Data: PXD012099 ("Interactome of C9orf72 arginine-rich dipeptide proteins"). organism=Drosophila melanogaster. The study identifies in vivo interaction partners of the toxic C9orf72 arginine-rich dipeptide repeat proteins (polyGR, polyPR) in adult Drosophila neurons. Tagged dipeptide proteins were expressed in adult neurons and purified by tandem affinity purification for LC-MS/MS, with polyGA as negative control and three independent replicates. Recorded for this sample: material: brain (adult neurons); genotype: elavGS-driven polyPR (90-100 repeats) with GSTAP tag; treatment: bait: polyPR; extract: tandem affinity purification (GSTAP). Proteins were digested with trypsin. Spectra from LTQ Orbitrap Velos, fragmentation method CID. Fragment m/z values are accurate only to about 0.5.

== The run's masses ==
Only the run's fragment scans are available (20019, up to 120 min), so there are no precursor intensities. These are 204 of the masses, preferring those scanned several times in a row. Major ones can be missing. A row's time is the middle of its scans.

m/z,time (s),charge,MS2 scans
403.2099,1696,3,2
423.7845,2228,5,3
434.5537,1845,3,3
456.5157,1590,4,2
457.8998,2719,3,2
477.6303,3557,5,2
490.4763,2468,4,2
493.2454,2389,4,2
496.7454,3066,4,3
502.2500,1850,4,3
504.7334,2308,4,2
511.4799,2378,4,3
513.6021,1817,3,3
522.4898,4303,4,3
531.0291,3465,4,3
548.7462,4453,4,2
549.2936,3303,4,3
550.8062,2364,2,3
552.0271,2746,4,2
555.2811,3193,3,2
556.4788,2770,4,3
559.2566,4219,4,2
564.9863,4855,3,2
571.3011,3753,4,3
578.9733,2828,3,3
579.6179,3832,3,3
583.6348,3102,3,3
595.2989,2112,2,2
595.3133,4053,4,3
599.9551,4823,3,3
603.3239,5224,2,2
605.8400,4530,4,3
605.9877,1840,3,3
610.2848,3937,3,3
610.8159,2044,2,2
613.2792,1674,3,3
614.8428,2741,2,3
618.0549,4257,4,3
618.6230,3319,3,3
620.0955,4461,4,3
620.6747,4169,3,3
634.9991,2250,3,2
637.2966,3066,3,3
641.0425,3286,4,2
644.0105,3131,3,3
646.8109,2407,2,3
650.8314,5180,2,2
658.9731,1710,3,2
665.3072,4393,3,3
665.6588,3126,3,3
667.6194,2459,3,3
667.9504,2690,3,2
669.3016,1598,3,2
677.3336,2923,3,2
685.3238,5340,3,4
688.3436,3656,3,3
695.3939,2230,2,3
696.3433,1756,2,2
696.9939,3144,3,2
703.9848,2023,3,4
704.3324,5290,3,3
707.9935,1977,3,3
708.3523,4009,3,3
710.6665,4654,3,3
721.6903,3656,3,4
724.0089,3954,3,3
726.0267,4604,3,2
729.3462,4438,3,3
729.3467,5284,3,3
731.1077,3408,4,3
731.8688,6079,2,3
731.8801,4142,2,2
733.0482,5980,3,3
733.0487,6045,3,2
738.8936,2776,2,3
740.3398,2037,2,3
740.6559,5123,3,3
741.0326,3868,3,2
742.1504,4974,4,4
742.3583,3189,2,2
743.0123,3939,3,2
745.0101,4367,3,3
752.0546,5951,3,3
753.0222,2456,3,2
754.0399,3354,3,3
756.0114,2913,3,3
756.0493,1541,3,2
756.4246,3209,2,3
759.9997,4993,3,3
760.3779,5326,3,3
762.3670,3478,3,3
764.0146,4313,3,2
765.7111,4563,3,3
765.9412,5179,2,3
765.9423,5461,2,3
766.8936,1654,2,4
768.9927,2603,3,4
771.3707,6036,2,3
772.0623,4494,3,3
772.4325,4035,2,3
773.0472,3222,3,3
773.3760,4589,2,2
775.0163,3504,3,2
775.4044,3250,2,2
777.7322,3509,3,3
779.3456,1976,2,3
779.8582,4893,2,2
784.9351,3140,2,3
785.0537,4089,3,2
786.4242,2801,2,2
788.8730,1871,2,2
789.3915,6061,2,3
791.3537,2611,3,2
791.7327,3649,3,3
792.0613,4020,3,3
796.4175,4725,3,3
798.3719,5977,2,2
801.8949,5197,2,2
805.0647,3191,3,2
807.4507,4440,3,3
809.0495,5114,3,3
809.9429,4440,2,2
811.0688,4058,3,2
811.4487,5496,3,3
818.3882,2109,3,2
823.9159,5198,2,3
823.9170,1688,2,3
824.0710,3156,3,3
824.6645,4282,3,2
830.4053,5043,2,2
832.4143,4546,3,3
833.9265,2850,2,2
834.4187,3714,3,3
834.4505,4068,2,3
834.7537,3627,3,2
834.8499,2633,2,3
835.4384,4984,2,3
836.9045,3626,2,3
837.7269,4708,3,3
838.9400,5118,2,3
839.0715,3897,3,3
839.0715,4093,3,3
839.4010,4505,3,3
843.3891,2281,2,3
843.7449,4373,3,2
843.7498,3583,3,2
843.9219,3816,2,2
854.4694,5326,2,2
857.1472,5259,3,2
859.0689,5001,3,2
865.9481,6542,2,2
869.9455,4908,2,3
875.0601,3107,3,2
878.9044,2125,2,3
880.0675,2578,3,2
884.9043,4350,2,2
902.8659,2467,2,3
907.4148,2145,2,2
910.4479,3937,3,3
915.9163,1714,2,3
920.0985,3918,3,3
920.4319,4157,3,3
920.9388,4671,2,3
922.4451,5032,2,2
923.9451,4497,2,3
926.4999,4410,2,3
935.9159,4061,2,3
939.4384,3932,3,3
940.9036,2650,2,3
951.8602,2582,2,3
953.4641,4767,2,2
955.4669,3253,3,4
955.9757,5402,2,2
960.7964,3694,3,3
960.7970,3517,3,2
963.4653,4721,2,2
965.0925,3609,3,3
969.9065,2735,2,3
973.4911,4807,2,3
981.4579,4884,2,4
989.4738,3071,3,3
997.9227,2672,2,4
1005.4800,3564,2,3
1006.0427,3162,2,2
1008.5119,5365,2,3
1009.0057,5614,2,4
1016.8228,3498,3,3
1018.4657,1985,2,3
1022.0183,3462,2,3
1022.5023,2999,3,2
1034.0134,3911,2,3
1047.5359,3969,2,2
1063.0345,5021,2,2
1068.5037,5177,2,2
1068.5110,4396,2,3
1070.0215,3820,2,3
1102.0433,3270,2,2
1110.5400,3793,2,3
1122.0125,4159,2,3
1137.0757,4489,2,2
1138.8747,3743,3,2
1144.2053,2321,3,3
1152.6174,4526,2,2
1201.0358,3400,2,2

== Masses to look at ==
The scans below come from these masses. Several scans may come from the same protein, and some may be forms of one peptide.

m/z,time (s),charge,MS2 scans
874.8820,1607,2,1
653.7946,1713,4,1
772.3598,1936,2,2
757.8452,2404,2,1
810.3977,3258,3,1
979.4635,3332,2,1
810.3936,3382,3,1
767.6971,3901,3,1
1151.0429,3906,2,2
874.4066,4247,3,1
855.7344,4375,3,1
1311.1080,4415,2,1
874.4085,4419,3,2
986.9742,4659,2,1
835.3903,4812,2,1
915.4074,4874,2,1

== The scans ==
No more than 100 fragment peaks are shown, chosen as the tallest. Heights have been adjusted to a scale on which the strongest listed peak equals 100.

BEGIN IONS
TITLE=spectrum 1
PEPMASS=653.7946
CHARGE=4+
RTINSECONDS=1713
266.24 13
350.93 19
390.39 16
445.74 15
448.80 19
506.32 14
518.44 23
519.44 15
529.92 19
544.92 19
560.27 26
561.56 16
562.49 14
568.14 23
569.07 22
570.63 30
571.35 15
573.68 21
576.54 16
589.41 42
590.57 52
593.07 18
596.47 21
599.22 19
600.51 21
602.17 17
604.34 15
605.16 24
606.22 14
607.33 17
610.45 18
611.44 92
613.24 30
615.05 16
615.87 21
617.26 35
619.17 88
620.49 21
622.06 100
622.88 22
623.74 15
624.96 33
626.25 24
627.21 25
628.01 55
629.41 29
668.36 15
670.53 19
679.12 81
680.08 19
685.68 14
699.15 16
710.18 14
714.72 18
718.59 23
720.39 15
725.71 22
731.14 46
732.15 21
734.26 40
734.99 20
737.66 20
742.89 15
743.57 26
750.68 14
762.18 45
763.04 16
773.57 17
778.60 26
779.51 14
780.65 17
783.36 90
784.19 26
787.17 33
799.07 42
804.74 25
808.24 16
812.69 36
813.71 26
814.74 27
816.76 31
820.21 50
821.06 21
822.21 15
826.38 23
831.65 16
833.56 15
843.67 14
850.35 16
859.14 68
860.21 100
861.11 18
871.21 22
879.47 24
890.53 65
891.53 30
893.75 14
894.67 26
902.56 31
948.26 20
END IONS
Proposed peptide: HQGVM[Oxidation]VGM[Oxidation]GQKDC[Carbamidomethyl]YVGDEAQSKR - 0.98
Peaks accounted for: 266.24 b2; 390.39 y3; 518.44 y4; 589.41 y5; 668.36 b6; 731.14 b13^2 or y19^3; 778.60 y13^2; 783.36 y21^3; 812.69 b14^2; 833.56 y7 or y14-H2O^2; 890.53 y8 or b16^2

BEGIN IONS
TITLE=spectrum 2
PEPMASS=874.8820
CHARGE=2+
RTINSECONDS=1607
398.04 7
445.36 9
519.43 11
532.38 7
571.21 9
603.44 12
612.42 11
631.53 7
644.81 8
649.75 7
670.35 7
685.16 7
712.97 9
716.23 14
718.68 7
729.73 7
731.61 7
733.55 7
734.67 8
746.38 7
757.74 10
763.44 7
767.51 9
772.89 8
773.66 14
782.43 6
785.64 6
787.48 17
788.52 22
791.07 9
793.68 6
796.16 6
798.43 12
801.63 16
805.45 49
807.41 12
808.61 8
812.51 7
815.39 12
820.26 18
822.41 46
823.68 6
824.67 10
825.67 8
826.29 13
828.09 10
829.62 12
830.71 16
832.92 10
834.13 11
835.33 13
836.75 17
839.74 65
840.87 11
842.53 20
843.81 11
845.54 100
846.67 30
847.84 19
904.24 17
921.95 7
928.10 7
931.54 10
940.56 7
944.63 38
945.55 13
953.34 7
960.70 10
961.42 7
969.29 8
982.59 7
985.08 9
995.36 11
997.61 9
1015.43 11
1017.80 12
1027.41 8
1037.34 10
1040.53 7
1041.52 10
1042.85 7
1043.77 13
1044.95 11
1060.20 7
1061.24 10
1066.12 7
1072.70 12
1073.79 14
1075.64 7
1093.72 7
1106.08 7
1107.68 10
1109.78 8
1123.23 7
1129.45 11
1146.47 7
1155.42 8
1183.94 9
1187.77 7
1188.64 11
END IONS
Proposed peptide: SADQC[Carbamidomethyl]DGAVGGQASGAAAR - 0.99
Peaks accounted for: 445.36 y5; 532.38 y6; 603.44 y7; 716.23 b7-H2O; 731.61 y8; 788.52 y9; 805.45 b8; 845.54 y10; 846.67 y10 isotope; 944.63 y11; 945.55 y11 isotope; 961.42 b10; 997.61 y12-H2O; 1072.70 y13; 1146.47 b12; 1187.77 y14

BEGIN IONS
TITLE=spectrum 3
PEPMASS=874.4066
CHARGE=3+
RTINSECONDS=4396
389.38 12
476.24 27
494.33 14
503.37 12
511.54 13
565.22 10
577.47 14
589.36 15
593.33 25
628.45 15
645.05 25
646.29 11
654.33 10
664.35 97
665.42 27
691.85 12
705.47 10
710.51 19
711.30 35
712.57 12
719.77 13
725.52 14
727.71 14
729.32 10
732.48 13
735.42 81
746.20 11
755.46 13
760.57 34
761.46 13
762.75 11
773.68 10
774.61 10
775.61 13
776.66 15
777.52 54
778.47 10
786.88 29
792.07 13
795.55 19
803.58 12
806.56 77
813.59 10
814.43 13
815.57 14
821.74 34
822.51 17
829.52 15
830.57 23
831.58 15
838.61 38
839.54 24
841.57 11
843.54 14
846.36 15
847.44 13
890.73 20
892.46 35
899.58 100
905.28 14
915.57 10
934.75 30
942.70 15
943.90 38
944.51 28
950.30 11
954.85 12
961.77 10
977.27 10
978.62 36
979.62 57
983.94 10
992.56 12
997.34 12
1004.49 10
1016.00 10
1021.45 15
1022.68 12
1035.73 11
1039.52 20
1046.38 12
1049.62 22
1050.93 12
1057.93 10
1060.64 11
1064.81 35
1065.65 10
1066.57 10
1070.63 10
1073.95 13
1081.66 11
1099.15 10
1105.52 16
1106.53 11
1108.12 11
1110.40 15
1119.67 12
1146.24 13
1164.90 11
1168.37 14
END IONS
Proposed peptide: [Carbamidomethyl]-LC[Carbamidomethyl]YVALDFEQEM[Oxidation]ATAAASTSLEK - 0.85
Peaks accounted for: 476.24 y4 or b3-H2O; 494.33 b3; 593.33 b4; 664.35 y6 or b5; 735.42 y7; 777.52 b6; 778.47 b6 isotope; 786.88 b12^2; 792.07 y15^2; 806.56 y8; 892.46 b7; 899.58 b15-H2O^2; 943.90 b16^2; 978.62 y10; 979.62 y18^2 or b17^2; 1039.52 b8; 1049.62 y11; 1064.81 y20^2; 1146.24 y21^2

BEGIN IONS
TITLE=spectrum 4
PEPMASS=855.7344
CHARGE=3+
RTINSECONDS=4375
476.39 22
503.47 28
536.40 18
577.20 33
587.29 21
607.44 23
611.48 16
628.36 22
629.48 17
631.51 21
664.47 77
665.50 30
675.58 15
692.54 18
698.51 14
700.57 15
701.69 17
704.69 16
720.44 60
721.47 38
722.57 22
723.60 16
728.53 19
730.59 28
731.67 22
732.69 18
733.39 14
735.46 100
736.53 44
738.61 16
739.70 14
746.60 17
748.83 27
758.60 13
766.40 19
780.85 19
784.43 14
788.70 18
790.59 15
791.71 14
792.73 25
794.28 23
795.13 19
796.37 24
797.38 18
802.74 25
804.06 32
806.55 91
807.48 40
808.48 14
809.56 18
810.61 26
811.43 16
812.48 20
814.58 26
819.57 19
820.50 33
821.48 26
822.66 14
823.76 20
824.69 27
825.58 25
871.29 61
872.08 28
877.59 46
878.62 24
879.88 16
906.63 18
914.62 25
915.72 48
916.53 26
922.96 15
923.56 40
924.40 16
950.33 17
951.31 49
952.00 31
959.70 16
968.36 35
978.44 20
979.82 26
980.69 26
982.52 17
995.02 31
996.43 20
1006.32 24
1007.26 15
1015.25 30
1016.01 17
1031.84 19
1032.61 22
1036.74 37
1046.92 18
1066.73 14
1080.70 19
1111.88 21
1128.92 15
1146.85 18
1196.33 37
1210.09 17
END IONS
Proposed peptide: LC[Carbamidomethyl]YVALDFEQEM[Oxidation]ATAAASTSLEK at M+1 - 0.75; LC[Carbamidomethyl]YVALDFEQ[Deamidated]EM[Oxidation]ATAAASTSLEK - 0.10
The extra dalton could be deamidation or an isotope peak.
Peaks accounted for (first sequence): 476.39 y4; 536.40 b4; 577.20 y5; 607.44 b5; 664.47 y6; 665.50 y6 isotope; 720.44 b6; 735.46 y7; 736.53 y7 isotope; 758.60 b12^2; 806.55 y8; 807.48 y8 isotope; 877.59 y9; 878.62 y9 isotope; 915.72 b16^2; 922.96 y17^2; 951.31 b17^2; 978.44 y10; 979.82 y18^2; 982.52 b8; 1015.25 y19^2

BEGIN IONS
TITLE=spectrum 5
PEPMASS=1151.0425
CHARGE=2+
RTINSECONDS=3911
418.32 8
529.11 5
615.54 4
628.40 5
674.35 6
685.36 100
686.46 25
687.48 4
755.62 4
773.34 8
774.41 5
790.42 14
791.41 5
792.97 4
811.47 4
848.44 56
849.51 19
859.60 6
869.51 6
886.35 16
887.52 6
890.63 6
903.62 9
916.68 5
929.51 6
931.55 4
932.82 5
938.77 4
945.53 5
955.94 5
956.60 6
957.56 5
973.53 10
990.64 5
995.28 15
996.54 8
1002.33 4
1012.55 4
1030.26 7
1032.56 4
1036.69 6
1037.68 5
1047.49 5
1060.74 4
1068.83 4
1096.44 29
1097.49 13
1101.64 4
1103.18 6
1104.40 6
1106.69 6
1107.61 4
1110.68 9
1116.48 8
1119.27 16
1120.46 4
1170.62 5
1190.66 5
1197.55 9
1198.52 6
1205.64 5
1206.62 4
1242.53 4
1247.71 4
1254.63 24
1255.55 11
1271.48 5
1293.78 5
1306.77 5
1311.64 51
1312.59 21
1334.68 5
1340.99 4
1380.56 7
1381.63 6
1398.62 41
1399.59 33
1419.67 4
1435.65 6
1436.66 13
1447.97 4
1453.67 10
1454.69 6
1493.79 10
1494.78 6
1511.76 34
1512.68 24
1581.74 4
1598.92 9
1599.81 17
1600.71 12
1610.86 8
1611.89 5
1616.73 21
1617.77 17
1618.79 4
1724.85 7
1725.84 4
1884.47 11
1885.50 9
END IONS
Proposed peptide: DLYANNVLSGGTTM[Oxidation]YPGIAD[Carbamidomethyl]R - 0.70
Peaks accounted for: 418.32 y3; 674.35 b6-NH3; 685.36 y6; 686.46 y6 isotope; 773.34 b7-NH3; 774.41 b7-NH3 isotope; 790.42 b7; 791.41 b7 isotope; 848.44 y7; 849.51 y7 isotope; 886.35 b8-NH3; 887.52 b8-NH3 isotope; 903.62 b8; 973.53 b9-NH3; 990.64 b9; 995.28 y8; 1047.49 b10; 1096.44 y9; 1097.49 y9 isotope; 1197.55 y10; 1198.52 y10 isotope; 1205.64 b12; 1206.62 b12 isotope; 1254.63 y11; 1255.55 y11 isotope; 1306.77 b13; 1311.64 y12; 1312.59 y12 isotope; 1380.56 y13-H2O; 1398.62 y13; 1399.59 y13 isotope; 1435.65 b14-H2O; 1436.66 b14-NH3; 1453.67 b14; 1454.69 b14 isotope; 1493.79 y14-H2O; 1511.76 y14; 1512.68 y14 isotope; 1599.81 b15-NH3; 1600.71 b15-NH3 isotope; 1610.86 y15; 1611.89 y15 isotope; 1616.73 b15; 1617.77 b15 isotope; 1724.85 y16; 1725.84 y16 isotope

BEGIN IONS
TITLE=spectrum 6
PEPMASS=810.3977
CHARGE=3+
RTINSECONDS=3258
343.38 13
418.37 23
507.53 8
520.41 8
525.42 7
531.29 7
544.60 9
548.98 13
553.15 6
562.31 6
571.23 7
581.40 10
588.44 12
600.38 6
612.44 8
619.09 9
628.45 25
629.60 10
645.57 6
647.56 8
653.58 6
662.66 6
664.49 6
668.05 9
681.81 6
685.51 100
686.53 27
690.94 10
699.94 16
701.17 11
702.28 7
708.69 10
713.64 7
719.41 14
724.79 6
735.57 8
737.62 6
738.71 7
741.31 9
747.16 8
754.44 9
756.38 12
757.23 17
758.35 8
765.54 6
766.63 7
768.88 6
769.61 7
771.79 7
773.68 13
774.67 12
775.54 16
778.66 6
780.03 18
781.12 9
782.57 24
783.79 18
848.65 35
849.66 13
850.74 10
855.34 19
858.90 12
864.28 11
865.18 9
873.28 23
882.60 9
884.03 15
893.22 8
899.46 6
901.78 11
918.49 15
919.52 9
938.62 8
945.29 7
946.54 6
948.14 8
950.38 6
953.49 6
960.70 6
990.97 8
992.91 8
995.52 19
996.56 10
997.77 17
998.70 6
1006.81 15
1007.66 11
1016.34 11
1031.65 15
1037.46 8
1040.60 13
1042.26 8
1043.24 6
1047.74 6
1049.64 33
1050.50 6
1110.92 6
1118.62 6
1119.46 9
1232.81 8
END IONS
Proposed peptide: KDLYANNVLSGGTTM[Oxidation]YPGIAD[Carbamidomethyl]R - 0.70
Peaks accounted for: 418.37 y3; 520.41 b4; 531.29 y4; 548.98 y9^2; 588.44 y5; 685.51 y6; 686.53 y6 isotope; 699.94 y13^2; 756.38 y14^2; 848.65 y7; 849.66 y7 isotope; 873.28 b16^2; 918.49 b8; 919.52 b8 isotope; 995.52 y8; 996.56 y8 isotope; 997.77 b19-H2O^2; 1006.81 b19^2; 1031.65 b9; 1037.46 y19^2; 1042.26 b20^2; 1118.62 b10; 1232.81 b12

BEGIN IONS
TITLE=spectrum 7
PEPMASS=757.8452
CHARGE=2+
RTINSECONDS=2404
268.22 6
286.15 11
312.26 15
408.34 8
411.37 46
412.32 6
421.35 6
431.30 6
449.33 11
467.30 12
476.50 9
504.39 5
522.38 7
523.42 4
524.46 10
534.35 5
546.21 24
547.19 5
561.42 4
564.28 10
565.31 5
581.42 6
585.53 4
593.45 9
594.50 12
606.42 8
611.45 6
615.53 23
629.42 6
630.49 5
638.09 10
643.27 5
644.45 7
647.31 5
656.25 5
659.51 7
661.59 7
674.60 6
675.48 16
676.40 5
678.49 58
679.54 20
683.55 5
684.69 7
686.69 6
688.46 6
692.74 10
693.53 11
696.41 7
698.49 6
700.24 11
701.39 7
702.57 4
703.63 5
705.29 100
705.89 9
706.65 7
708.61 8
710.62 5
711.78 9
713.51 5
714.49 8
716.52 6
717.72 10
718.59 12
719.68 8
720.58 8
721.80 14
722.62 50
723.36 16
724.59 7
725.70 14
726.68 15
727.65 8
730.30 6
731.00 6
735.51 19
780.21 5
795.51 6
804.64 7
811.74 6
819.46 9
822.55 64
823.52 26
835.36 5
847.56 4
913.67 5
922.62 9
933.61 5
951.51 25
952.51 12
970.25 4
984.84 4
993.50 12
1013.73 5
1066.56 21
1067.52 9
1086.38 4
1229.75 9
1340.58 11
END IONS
Proposed peptide: [Formyl]-QEYDESGPGIVHR - 0.80
Peaks accounted for: 268.22 b2-H2O; 286.15 b2; 312.26 y2; 411.37 y3; 412.32 y3 isotope; 431.30 b3-H2O; 449.33 b3; 476.50 y9^2; 524.46 y4; 546.21 b4-H2O; 564.28 b4; 581.42 y5; 615.53 y11^2; 678.49 y6; 679.54 y6 isotope; 735.51 y7; 822.55 y8; 823.52 y8 isotope; 933.61 y9-H2O; 951.51 y9; 952.51 y9 isotope; 1066.56 y10; 1067.52 y10 isotope; 1229.75 y11; 1340.58 b12

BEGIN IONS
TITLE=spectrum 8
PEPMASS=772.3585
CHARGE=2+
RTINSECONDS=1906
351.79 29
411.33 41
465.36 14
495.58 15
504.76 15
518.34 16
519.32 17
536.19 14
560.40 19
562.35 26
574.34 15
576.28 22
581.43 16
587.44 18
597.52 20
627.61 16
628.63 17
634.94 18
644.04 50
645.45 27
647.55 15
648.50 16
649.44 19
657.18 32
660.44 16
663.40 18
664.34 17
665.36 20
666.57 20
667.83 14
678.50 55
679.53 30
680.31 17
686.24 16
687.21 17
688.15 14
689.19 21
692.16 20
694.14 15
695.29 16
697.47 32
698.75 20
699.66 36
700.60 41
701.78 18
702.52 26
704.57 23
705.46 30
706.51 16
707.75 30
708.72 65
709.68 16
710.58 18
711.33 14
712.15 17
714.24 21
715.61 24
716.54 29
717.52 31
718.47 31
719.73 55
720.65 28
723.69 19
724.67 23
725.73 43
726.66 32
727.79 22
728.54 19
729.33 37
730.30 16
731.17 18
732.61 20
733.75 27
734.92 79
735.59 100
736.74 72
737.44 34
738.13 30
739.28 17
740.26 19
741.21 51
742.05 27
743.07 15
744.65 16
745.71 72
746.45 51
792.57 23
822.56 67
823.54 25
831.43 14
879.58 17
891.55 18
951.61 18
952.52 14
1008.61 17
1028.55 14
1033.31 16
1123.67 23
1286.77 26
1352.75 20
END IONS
Proposed peptide: unknown

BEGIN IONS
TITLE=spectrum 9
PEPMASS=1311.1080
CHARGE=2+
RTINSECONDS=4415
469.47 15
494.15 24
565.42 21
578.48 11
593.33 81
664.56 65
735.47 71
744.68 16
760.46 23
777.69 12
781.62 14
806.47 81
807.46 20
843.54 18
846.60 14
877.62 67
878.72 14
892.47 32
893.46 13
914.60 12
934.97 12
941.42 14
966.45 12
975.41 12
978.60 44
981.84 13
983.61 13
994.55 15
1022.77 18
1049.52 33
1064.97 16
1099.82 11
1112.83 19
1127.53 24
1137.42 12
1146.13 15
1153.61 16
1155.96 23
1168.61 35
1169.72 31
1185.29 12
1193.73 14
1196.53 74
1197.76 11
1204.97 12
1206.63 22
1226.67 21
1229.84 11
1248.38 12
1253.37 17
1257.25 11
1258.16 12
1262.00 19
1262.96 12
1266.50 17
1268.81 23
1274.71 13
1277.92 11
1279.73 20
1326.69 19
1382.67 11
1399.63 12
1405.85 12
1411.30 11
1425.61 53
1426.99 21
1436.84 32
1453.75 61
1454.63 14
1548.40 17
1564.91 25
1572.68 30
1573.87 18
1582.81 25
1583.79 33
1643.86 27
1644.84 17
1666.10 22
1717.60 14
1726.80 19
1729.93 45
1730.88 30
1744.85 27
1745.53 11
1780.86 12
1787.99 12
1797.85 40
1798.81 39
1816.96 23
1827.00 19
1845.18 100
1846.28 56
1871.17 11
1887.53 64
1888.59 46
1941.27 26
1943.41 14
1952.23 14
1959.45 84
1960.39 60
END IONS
Same neutral mass as scan 3, in a different charge state and at about the same time. Recurring here: that scan's b4, b6, b7, y7, y8, y10, y11 and y21^2.
Proposed peptide: [Carbamidomethyl]-LC[Carbamidomethyl]YVALDFEQEM[Oxidation]ATAAASTSLEK - 0.85
Peaks accounted for: 494.15 b3; 565.42 a4; 593.33 b4; 664.56 y6 or b5; 735.47 y7; 777.69 b6; 806.47 y8; 807.46 y8 isotope; 877.62 y9; 878.72 y9 isotope; 892.47 b7; 893.46 b7 isotope; 978.60 y10; 1049.52 y11; 1146.13 y21^2; 1168.61 b9; 1169.72 b9 isotope; 1196.53 y12; 1268.81 a10; 1279.73 b10-NH3; 1425.61 b11; 1453.75 y14; 1454.63 y14 isotope; 1572.68 b12; 1573.87 b12 isotope; 1582.81 y15; 1643.86 b13; 1644.84 b13 isotope; 1726.80 b14-H2O; 1729.93 y16; 1730.88 y16 isotope; 1744.85 b14; 1797.85 b15-H2O; 1798.81 b15-H2O isotope; 1845.18 y17; 1846.28 y17 isotope

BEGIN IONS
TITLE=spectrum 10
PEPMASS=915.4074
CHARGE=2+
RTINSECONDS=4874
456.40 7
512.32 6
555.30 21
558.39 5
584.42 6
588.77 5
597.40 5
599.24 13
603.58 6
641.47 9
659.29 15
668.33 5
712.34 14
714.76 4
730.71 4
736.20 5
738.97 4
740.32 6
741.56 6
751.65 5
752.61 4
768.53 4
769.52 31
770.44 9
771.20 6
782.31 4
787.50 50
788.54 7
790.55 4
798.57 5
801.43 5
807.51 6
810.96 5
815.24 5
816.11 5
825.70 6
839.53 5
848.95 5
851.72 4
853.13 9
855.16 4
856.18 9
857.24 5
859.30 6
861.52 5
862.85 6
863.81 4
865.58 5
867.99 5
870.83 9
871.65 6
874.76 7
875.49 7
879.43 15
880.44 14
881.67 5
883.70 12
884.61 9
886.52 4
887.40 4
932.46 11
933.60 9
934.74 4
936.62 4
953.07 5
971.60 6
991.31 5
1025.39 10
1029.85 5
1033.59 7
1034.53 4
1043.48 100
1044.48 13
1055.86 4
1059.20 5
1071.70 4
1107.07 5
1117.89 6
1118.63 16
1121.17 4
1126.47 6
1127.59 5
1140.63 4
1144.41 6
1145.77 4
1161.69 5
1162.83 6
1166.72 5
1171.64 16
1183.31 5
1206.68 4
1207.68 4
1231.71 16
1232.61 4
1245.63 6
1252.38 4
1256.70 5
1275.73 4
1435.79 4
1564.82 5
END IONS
Proposed peptide: TPEALFQPSFLGM[Oxidation]ESC[Carbamidomethyl] - 0.99
Peaks accounted for: 512.32 b5; 599.24 y5; 641.47 b6-H2O; 659.29 b6; 712.34 y6; 769.52 b7-H2O; 787.50 b7; 788.54 b7 isotope; 971.60 b9; 1025.39 y9-H2O; 1043.48 y9; 1044.48 y9 isotope; 1118.63 b10; 1171.64 y10; 1231.71 b11; 1232.61 b11 isotope; 1435.79 b13; 1564.82 b14

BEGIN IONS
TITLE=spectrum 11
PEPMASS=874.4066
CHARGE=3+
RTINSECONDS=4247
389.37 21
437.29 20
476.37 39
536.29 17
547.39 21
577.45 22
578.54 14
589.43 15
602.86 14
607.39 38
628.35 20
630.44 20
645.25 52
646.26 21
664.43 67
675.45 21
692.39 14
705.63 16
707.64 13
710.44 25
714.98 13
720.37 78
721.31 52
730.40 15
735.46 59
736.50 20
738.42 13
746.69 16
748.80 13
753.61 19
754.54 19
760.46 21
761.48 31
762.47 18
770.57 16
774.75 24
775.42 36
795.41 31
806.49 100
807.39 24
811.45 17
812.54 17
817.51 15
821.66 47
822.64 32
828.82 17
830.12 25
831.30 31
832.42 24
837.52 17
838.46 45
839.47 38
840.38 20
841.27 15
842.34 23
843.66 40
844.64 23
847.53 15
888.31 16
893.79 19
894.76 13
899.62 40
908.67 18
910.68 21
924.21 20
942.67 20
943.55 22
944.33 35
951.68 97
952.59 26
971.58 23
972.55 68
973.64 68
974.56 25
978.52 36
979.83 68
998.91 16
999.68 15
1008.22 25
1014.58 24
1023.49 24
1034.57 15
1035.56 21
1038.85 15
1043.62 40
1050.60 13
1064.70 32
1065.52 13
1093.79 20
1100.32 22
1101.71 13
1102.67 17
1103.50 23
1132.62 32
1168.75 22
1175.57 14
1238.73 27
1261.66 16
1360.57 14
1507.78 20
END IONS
Proposed peptide: LC[Carbamidomethyl]YVALDFE[Carbamidomethyl]QEM[Oxidation]ATAAASTSLEK - 0.45; LC[Carbamidomethyl]YVALDFEQE[Carbamidomethyl]M[Oxidation]ATAAASTSLEK - 0.20; LC[Carbamidomethyl]YVALD[Carbamidomethyl]FEQEM[Oxidation]ATAAASTSLEK - 0.05
These differ only in where the modification sits.
Peaks accounted for (first sequence): 389.37 y3; 437.29 b3; 476.37 y4; 536.29 b4; 577.45 y5; 607.39 b5; 664.43 y6; 720.37 b6; 735.46 y7; 736.50 y7 isotope; 806.49 y8; 807.39 y8 isotope; 899.62 b15-H2O^2; 908.67 b15^2; 944.33 b16^2; 951.68 y17^2; 978.52 y10; 979.83 b17^2; 1008.22 y18^2; 1043.62 y19^2; 1064.70 b19-H2O^2

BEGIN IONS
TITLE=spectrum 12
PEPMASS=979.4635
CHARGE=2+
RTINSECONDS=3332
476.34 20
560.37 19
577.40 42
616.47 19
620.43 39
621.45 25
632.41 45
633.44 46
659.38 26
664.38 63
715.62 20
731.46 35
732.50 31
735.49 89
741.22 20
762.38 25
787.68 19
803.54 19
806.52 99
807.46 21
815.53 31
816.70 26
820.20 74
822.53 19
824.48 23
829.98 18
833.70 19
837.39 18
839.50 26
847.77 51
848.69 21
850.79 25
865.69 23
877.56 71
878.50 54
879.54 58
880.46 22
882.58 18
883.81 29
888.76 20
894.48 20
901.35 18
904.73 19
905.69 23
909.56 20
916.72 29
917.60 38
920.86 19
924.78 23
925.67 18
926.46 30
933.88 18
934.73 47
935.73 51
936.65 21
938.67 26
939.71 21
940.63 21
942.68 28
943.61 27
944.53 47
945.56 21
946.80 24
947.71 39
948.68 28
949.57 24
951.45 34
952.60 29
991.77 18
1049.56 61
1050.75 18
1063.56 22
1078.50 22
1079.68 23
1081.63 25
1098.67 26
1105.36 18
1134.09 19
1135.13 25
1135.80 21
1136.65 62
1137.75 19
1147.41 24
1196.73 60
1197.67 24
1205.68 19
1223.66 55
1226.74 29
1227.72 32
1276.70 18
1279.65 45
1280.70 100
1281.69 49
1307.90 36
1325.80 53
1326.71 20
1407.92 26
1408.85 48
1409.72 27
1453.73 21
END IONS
Relative to scan 3, this peptide measures about 663.29 Da lighter. The peaks in common include scan 3's y7, y8 and y11.
Proposed peptide: LDFEQEM[Oxidation]ATAAASTSLEK - 0.90
Peaks accounted for: 476.34 y4; 560.37 y5-NH3; 577.40 y5; 616.47 b5-NH3; 633.44 b5; 664.38 y6; 735.49 y7; 762.38 b6; 806.52 y8; 807.46 y8 isotope; 865.69 y16^2; 877.56 y9; 909.56 b7; 1049.56 y11; 1050.75 y11 isotope; 1063.56 b9-H2O; 1081.63 b9; 1196.73 y12; 1197.67 y12 isotope; 1205.68 b11-H2O; 1223.66 b11; 1276.70 b12-H2O; 1325.80 y13; 1326.71 y13 isotope; 1453.73 y14

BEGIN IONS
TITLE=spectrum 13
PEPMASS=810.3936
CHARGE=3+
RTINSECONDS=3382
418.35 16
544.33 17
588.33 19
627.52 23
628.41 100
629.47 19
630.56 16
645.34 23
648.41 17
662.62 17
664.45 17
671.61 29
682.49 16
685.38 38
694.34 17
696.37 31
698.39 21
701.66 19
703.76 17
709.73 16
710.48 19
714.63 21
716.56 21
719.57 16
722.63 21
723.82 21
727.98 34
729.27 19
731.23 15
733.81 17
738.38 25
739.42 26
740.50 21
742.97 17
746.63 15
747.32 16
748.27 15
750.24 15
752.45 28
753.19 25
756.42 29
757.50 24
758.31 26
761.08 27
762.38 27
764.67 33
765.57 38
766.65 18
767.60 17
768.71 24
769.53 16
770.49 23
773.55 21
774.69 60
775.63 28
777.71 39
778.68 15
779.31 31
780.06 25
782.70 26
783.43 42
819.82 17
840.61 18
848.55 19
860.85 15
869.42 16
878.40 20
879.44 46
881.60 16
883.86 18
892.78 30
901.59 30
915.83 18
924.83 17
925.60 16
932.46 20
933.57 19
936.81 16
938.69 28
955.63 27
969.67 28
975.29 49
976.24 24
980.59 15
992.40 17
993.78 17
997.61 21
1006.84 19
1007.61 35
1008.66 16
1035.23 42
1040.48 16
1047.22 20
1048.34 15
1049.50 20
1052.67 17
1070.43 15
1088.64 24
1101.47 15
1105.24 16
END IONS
Proposed peptide: KD[Carbamidomethyl]LYANNVLSGGTTM[Oxidation]YPGIADR - 0.35; [Carbamidomethyl]-KDLYANNVLSGGTTM[Oxidation]YPGIADR - 0.20; K[Carbamidomethyl]DLYANNVLSGGTTM[Oxidation]YPGIADR - 0.05
These differ only in where the modification sits.
Peaks accounted for (first sequence): 628.41 y6; 629.47 y6 isotope; 645.34 b12^2; 648.41 b5; 671.61 y13^2; 727.98 y14^2; 746.63 b14^2; 762.38 b6; 777.71 y15^2; 901.59 b16^2; 975.29 b8; 976.24 b8 isotope; 1035.23 b19^2; 1088.64 b9

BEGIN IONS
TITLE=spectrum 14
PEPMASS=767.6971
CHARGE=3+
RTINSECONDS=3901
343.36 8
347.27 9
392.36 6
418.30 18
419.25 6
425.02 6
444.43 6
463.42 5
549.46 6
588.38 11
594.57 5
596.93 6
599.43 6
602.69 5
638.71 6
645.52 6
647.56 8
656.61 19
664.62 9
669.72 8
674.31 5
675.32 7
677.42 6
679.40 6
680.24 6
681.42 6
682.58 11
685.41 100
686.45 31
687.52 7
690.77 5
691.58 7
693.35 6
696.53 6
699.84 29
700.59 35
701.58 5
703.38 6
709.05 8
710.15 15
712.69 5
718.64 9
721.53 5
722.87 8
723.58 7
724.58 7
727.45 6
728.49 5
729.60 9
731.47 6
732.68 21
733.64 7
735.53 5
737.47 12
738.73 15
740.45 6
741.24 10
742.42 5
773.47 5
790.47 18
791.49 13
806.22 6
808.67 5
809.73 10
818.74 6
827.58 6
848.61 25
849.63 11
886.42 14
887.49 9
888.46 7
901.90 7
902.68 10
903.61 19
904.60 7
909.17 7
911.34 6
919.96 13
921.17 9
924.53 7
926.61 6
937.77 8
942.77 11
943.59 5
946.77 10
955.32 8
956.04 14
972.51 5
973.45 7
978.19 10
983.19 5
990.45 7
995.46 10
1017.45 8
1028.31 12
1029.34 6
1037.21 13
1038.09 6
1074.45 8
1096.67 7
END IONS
Proposed peptide: DLYANNVLSGGTTM[Oxidation]YPGIAD[Carbamidomethyl]R - 0.70
Peaks accounted for: 347.27 y2; 392.36 b3; 418.30 y3; 419.25 y3 isotope; 588.38 y5; 656.61 y12^2; 685.41 y6; 686.45 y6 isotope; 699.84 y13^2; 718.64 b14-H2O^2; 773.47 b7-NH3; 790.47 b7; 848.61 y7 or b16-H2O^2; 903.61 b8; 904.60 b8 isotope; 919.96 y17^2; 942.77 b18^2; 978.19 b19^2; 995.46 y8; 1037.21 y19^2; 1096.67 y9

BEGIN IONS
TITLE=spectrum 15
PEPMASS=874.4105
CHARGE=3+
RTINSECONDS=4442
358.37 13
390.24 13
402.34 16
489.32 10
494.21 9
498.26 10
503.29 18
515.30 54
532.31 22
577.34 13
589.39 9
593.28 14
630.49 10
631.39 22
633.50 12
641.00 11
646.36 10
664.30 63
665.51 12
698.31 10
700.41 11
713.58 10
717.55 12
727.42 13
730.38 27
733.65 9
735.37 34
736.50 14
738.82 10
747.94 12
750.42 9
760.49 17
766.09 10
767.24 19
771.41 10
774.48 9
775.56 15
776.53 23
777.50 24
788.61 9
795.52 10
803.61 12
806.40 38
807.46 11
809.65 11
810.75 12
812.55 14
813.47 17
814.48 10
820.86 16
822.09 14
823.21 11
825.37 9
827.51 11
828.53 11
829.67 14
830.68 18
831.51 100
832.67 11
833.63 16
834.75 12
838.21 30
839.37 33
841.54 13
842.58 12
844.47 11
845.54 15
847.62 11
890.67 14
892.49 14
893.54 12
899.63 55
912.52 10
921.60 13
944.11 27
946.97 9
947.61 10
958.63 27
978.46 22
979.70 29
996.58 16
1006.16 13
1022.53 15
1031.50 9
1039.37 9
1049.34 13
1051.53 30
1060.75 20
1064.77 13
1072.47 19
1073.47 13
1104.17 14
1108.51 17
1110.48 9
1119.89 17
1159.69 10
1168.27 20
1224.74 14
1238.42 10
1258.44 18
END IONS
Same neutral mass as scan 9, in a different charge state and at about the same time. Shared peaks include scan 9's b3, b4, b7, y7, y8 and y10.
Proposed peptide: [Carbamidomethyl]-LC[Carbamidomethyl]YVALDFEQEM[Oxidation]ATAAASTSLEK - 0.70
Peaks accounted for: 494.21 b3; 577.34 y5; 593.28 b4; 646.36 y6-H2O or b5-H2O; 664.30 y6 or b5; 727.42 y14^2; 735.37 y7; 736.50 y7 isotope; 806.40 y8; 807.46 y8 isotope; 892.49 b7; 899.63 b15-H2O^2; 944.11 b16^2; 978.46 y10; 979.70 y18^2 or b17^2

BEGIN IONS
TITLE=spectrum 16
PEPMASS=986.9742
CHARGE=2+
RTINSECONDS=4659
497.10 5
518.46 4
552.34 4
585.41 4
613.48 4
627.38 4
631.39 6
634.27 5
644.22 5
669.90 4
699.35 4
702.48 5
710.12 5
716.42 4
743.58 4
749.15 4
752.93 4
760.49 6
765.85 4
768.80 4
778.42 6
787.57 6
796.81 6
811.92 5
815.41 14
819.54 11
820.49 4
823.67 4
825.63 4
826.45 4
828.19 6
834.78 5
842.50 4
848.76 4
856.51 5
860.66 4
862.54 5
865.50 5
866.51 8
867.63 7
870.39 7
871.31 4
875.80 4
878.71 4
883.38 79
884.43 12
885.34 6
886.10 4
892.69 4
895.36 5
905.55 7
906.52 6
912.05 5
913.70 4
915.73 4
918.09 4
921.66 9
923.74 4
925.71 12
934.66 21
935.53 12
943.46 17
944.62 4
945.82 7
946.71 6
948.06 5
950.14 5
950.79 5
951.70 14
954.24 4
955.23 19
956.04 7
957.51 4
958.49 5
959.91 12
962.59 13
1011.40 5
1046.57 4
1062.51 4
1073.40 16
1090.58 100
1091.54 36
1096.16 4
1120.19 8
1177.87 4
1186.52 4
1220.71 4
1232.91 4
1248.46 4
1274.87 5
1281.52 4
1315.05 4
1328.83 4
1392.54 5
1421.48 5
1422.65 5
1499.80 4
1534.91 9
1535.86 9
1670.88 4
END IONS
Proposed peptide: FRTPEALFQPSFLGM[Oxidation]ES - 0.99
Peaks accounted for: 552.34 y5; 631.39 b5; 699.35 y6; 815.41 b7; 883.38 y8; 884.43 y8 isotope; 934.66 b16^2; 962.59 b8; 1011.40 y9; 1090.58 b9; 1091.54 b9 isotope; 1534.91 b13; 1535.86 b13 isotope

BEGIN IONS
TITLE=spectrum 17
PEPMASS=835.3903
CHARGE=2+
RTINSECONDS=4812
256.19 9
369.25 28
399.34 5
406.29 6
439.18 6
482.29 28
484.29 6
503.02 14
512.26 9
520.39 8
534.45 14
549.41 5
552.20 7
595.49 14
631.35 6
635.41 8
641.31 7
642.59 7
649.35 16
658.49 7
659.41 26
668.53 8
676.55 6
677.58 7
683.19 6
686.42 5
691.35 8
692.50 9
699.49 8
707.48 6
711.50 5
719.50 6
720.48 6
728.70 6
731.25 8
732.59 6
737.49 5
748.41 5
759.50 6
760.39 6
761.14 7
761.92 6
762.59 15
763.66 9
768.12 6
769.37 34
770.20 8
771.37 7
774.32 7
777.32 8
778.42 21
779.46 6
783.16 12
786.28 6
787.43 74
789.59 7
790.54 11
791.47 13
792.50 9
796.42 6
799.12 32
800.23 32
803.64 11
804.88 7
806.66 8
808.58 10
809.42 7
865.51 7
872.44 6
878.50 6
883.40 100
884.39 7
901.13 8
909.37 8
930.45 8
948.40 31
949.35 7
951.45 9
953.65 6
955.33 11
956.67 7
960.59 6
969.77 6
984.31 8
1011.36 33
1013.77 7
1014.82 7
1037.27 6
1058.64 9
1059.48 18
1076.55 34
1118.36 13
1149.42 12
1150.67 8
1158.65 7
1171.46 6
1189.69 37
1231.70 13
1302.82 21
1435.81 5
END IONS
Relative to scan 10, this peptide measures about 160.03 Da lighter. The peaks in common include that scan's b5, b6, b7, b11 and b13. Shifted by that mass: scan 10's y5 to 439.18 (y4 here), y6 to 552.20 (y5 here), y9 to 883.40 (y8 here), y10 to 1011.36 (y9 here).
Proposed peptide: TPEALFQPSFLGM[Oxidation]ES - 0.99
Peaks accounted for: 399.34 b4; 439.18 y4; 484.29 a5; 512.26 b5; 552.20 y5; 631.35 a6; 641.31 b6-H2O; 659.41 b6; 699.49 y6; 769.37 b7-H2O; 770.20 b7-H2O isotope; 786.28 y7; 787.43 b7; 883.40 y8; 1011.36 y9; 1158.65 y10; 1231.70 b11; 1435.81 b13

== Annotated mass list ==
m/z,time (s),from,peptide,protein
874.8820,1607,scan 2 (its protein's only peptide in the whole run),SADQC[Carbamidomethyl]DGAVGGQASGAAAR,Stacl (rests on one peptide)
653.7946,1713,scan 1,HQGVM[Oxidation]VGM[Oxidation]GQKDC[Carbamidomethyl]YVGDEAQSKR,Act79B
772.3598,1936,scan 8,unlabelled,-
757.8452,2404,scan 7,[Formyl]-QEYDESGPGIVHR (uncertain),"Act79B (or a close relative), if the peptide is right"
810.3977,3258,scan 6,KDLYANNVLSGGTTM[Oxidation]YPGIAD[Carbamidomethyl]R (uncertain),"Act79B, if the peptide is right"
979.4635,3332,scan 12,LDFEQEM[Oxidation]ATAAASTSLEK,Act79B (or a close relative)
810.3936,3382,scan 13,KD[Carbamidomethyl]LYANNVLSGGTTM[Oxidation]YPGIADR (only a guess),"Act79B, if the peptide is right"
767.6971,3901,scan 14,DLYANNVLSGGTTM[Oxidation]YPGIAD[Carbamidomethyl]R (uncertain),"Act79B, if the peptide is right"
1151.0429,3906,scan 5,DLYANNVLSGGTTM[Oxidation]YPGIAD[Carbamidomethyl]R (uncertain),"Act79B, if the peptide is right"
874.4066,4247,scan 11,LC[Carbamidomethyl]YVALDFE[Carbamidomethyl]QEM[Oxidation]ATAAASTSLEK (only a guess),"Act79B (or a close relative), if the peptide is right"
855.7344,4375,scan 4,LC[Carbamidomethyl]YVALDFEQEM[Oxidation]ATAAASTSLEK at M+1 (uncertain),Act79B (or a close relative)
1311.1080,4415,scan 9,[Carbamidomethyl]-LC[Carbamidomethyl]YVALDFEQEM[Oxidation]ATAAASTSLEK,Act79B (or a close relative)
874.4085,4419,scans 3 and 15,[Carbamidomethyl]-LC[Carbamidomethyl]YVALDFEQEM[Oxidation]ATAAASTSLEK,Act79B (or a close relative)
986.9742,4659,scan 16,FRTPEALFQPSFLGM[Oxidation]ES,Act79B
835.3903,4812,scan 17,TPEALFQPSFLGM[Oxidation]ES,Act79B
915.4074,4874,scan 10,TPEALFQPSFLGM[Oxidation]ESC[Carbamidomethyl],Act79B

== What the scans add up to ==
- Scans 1, 3, 4, 9, 10, 12, 16 and 17: 6 peptides of Actin, larval muscle (Act79B, P02574). These scans cover residues 41-63, 217-239 and 256-273 of its 376 residues. 2 of the peptides could also come from a close relative. Scans 5, 6, 7, 11, 13, 14 and 15 may belong here too.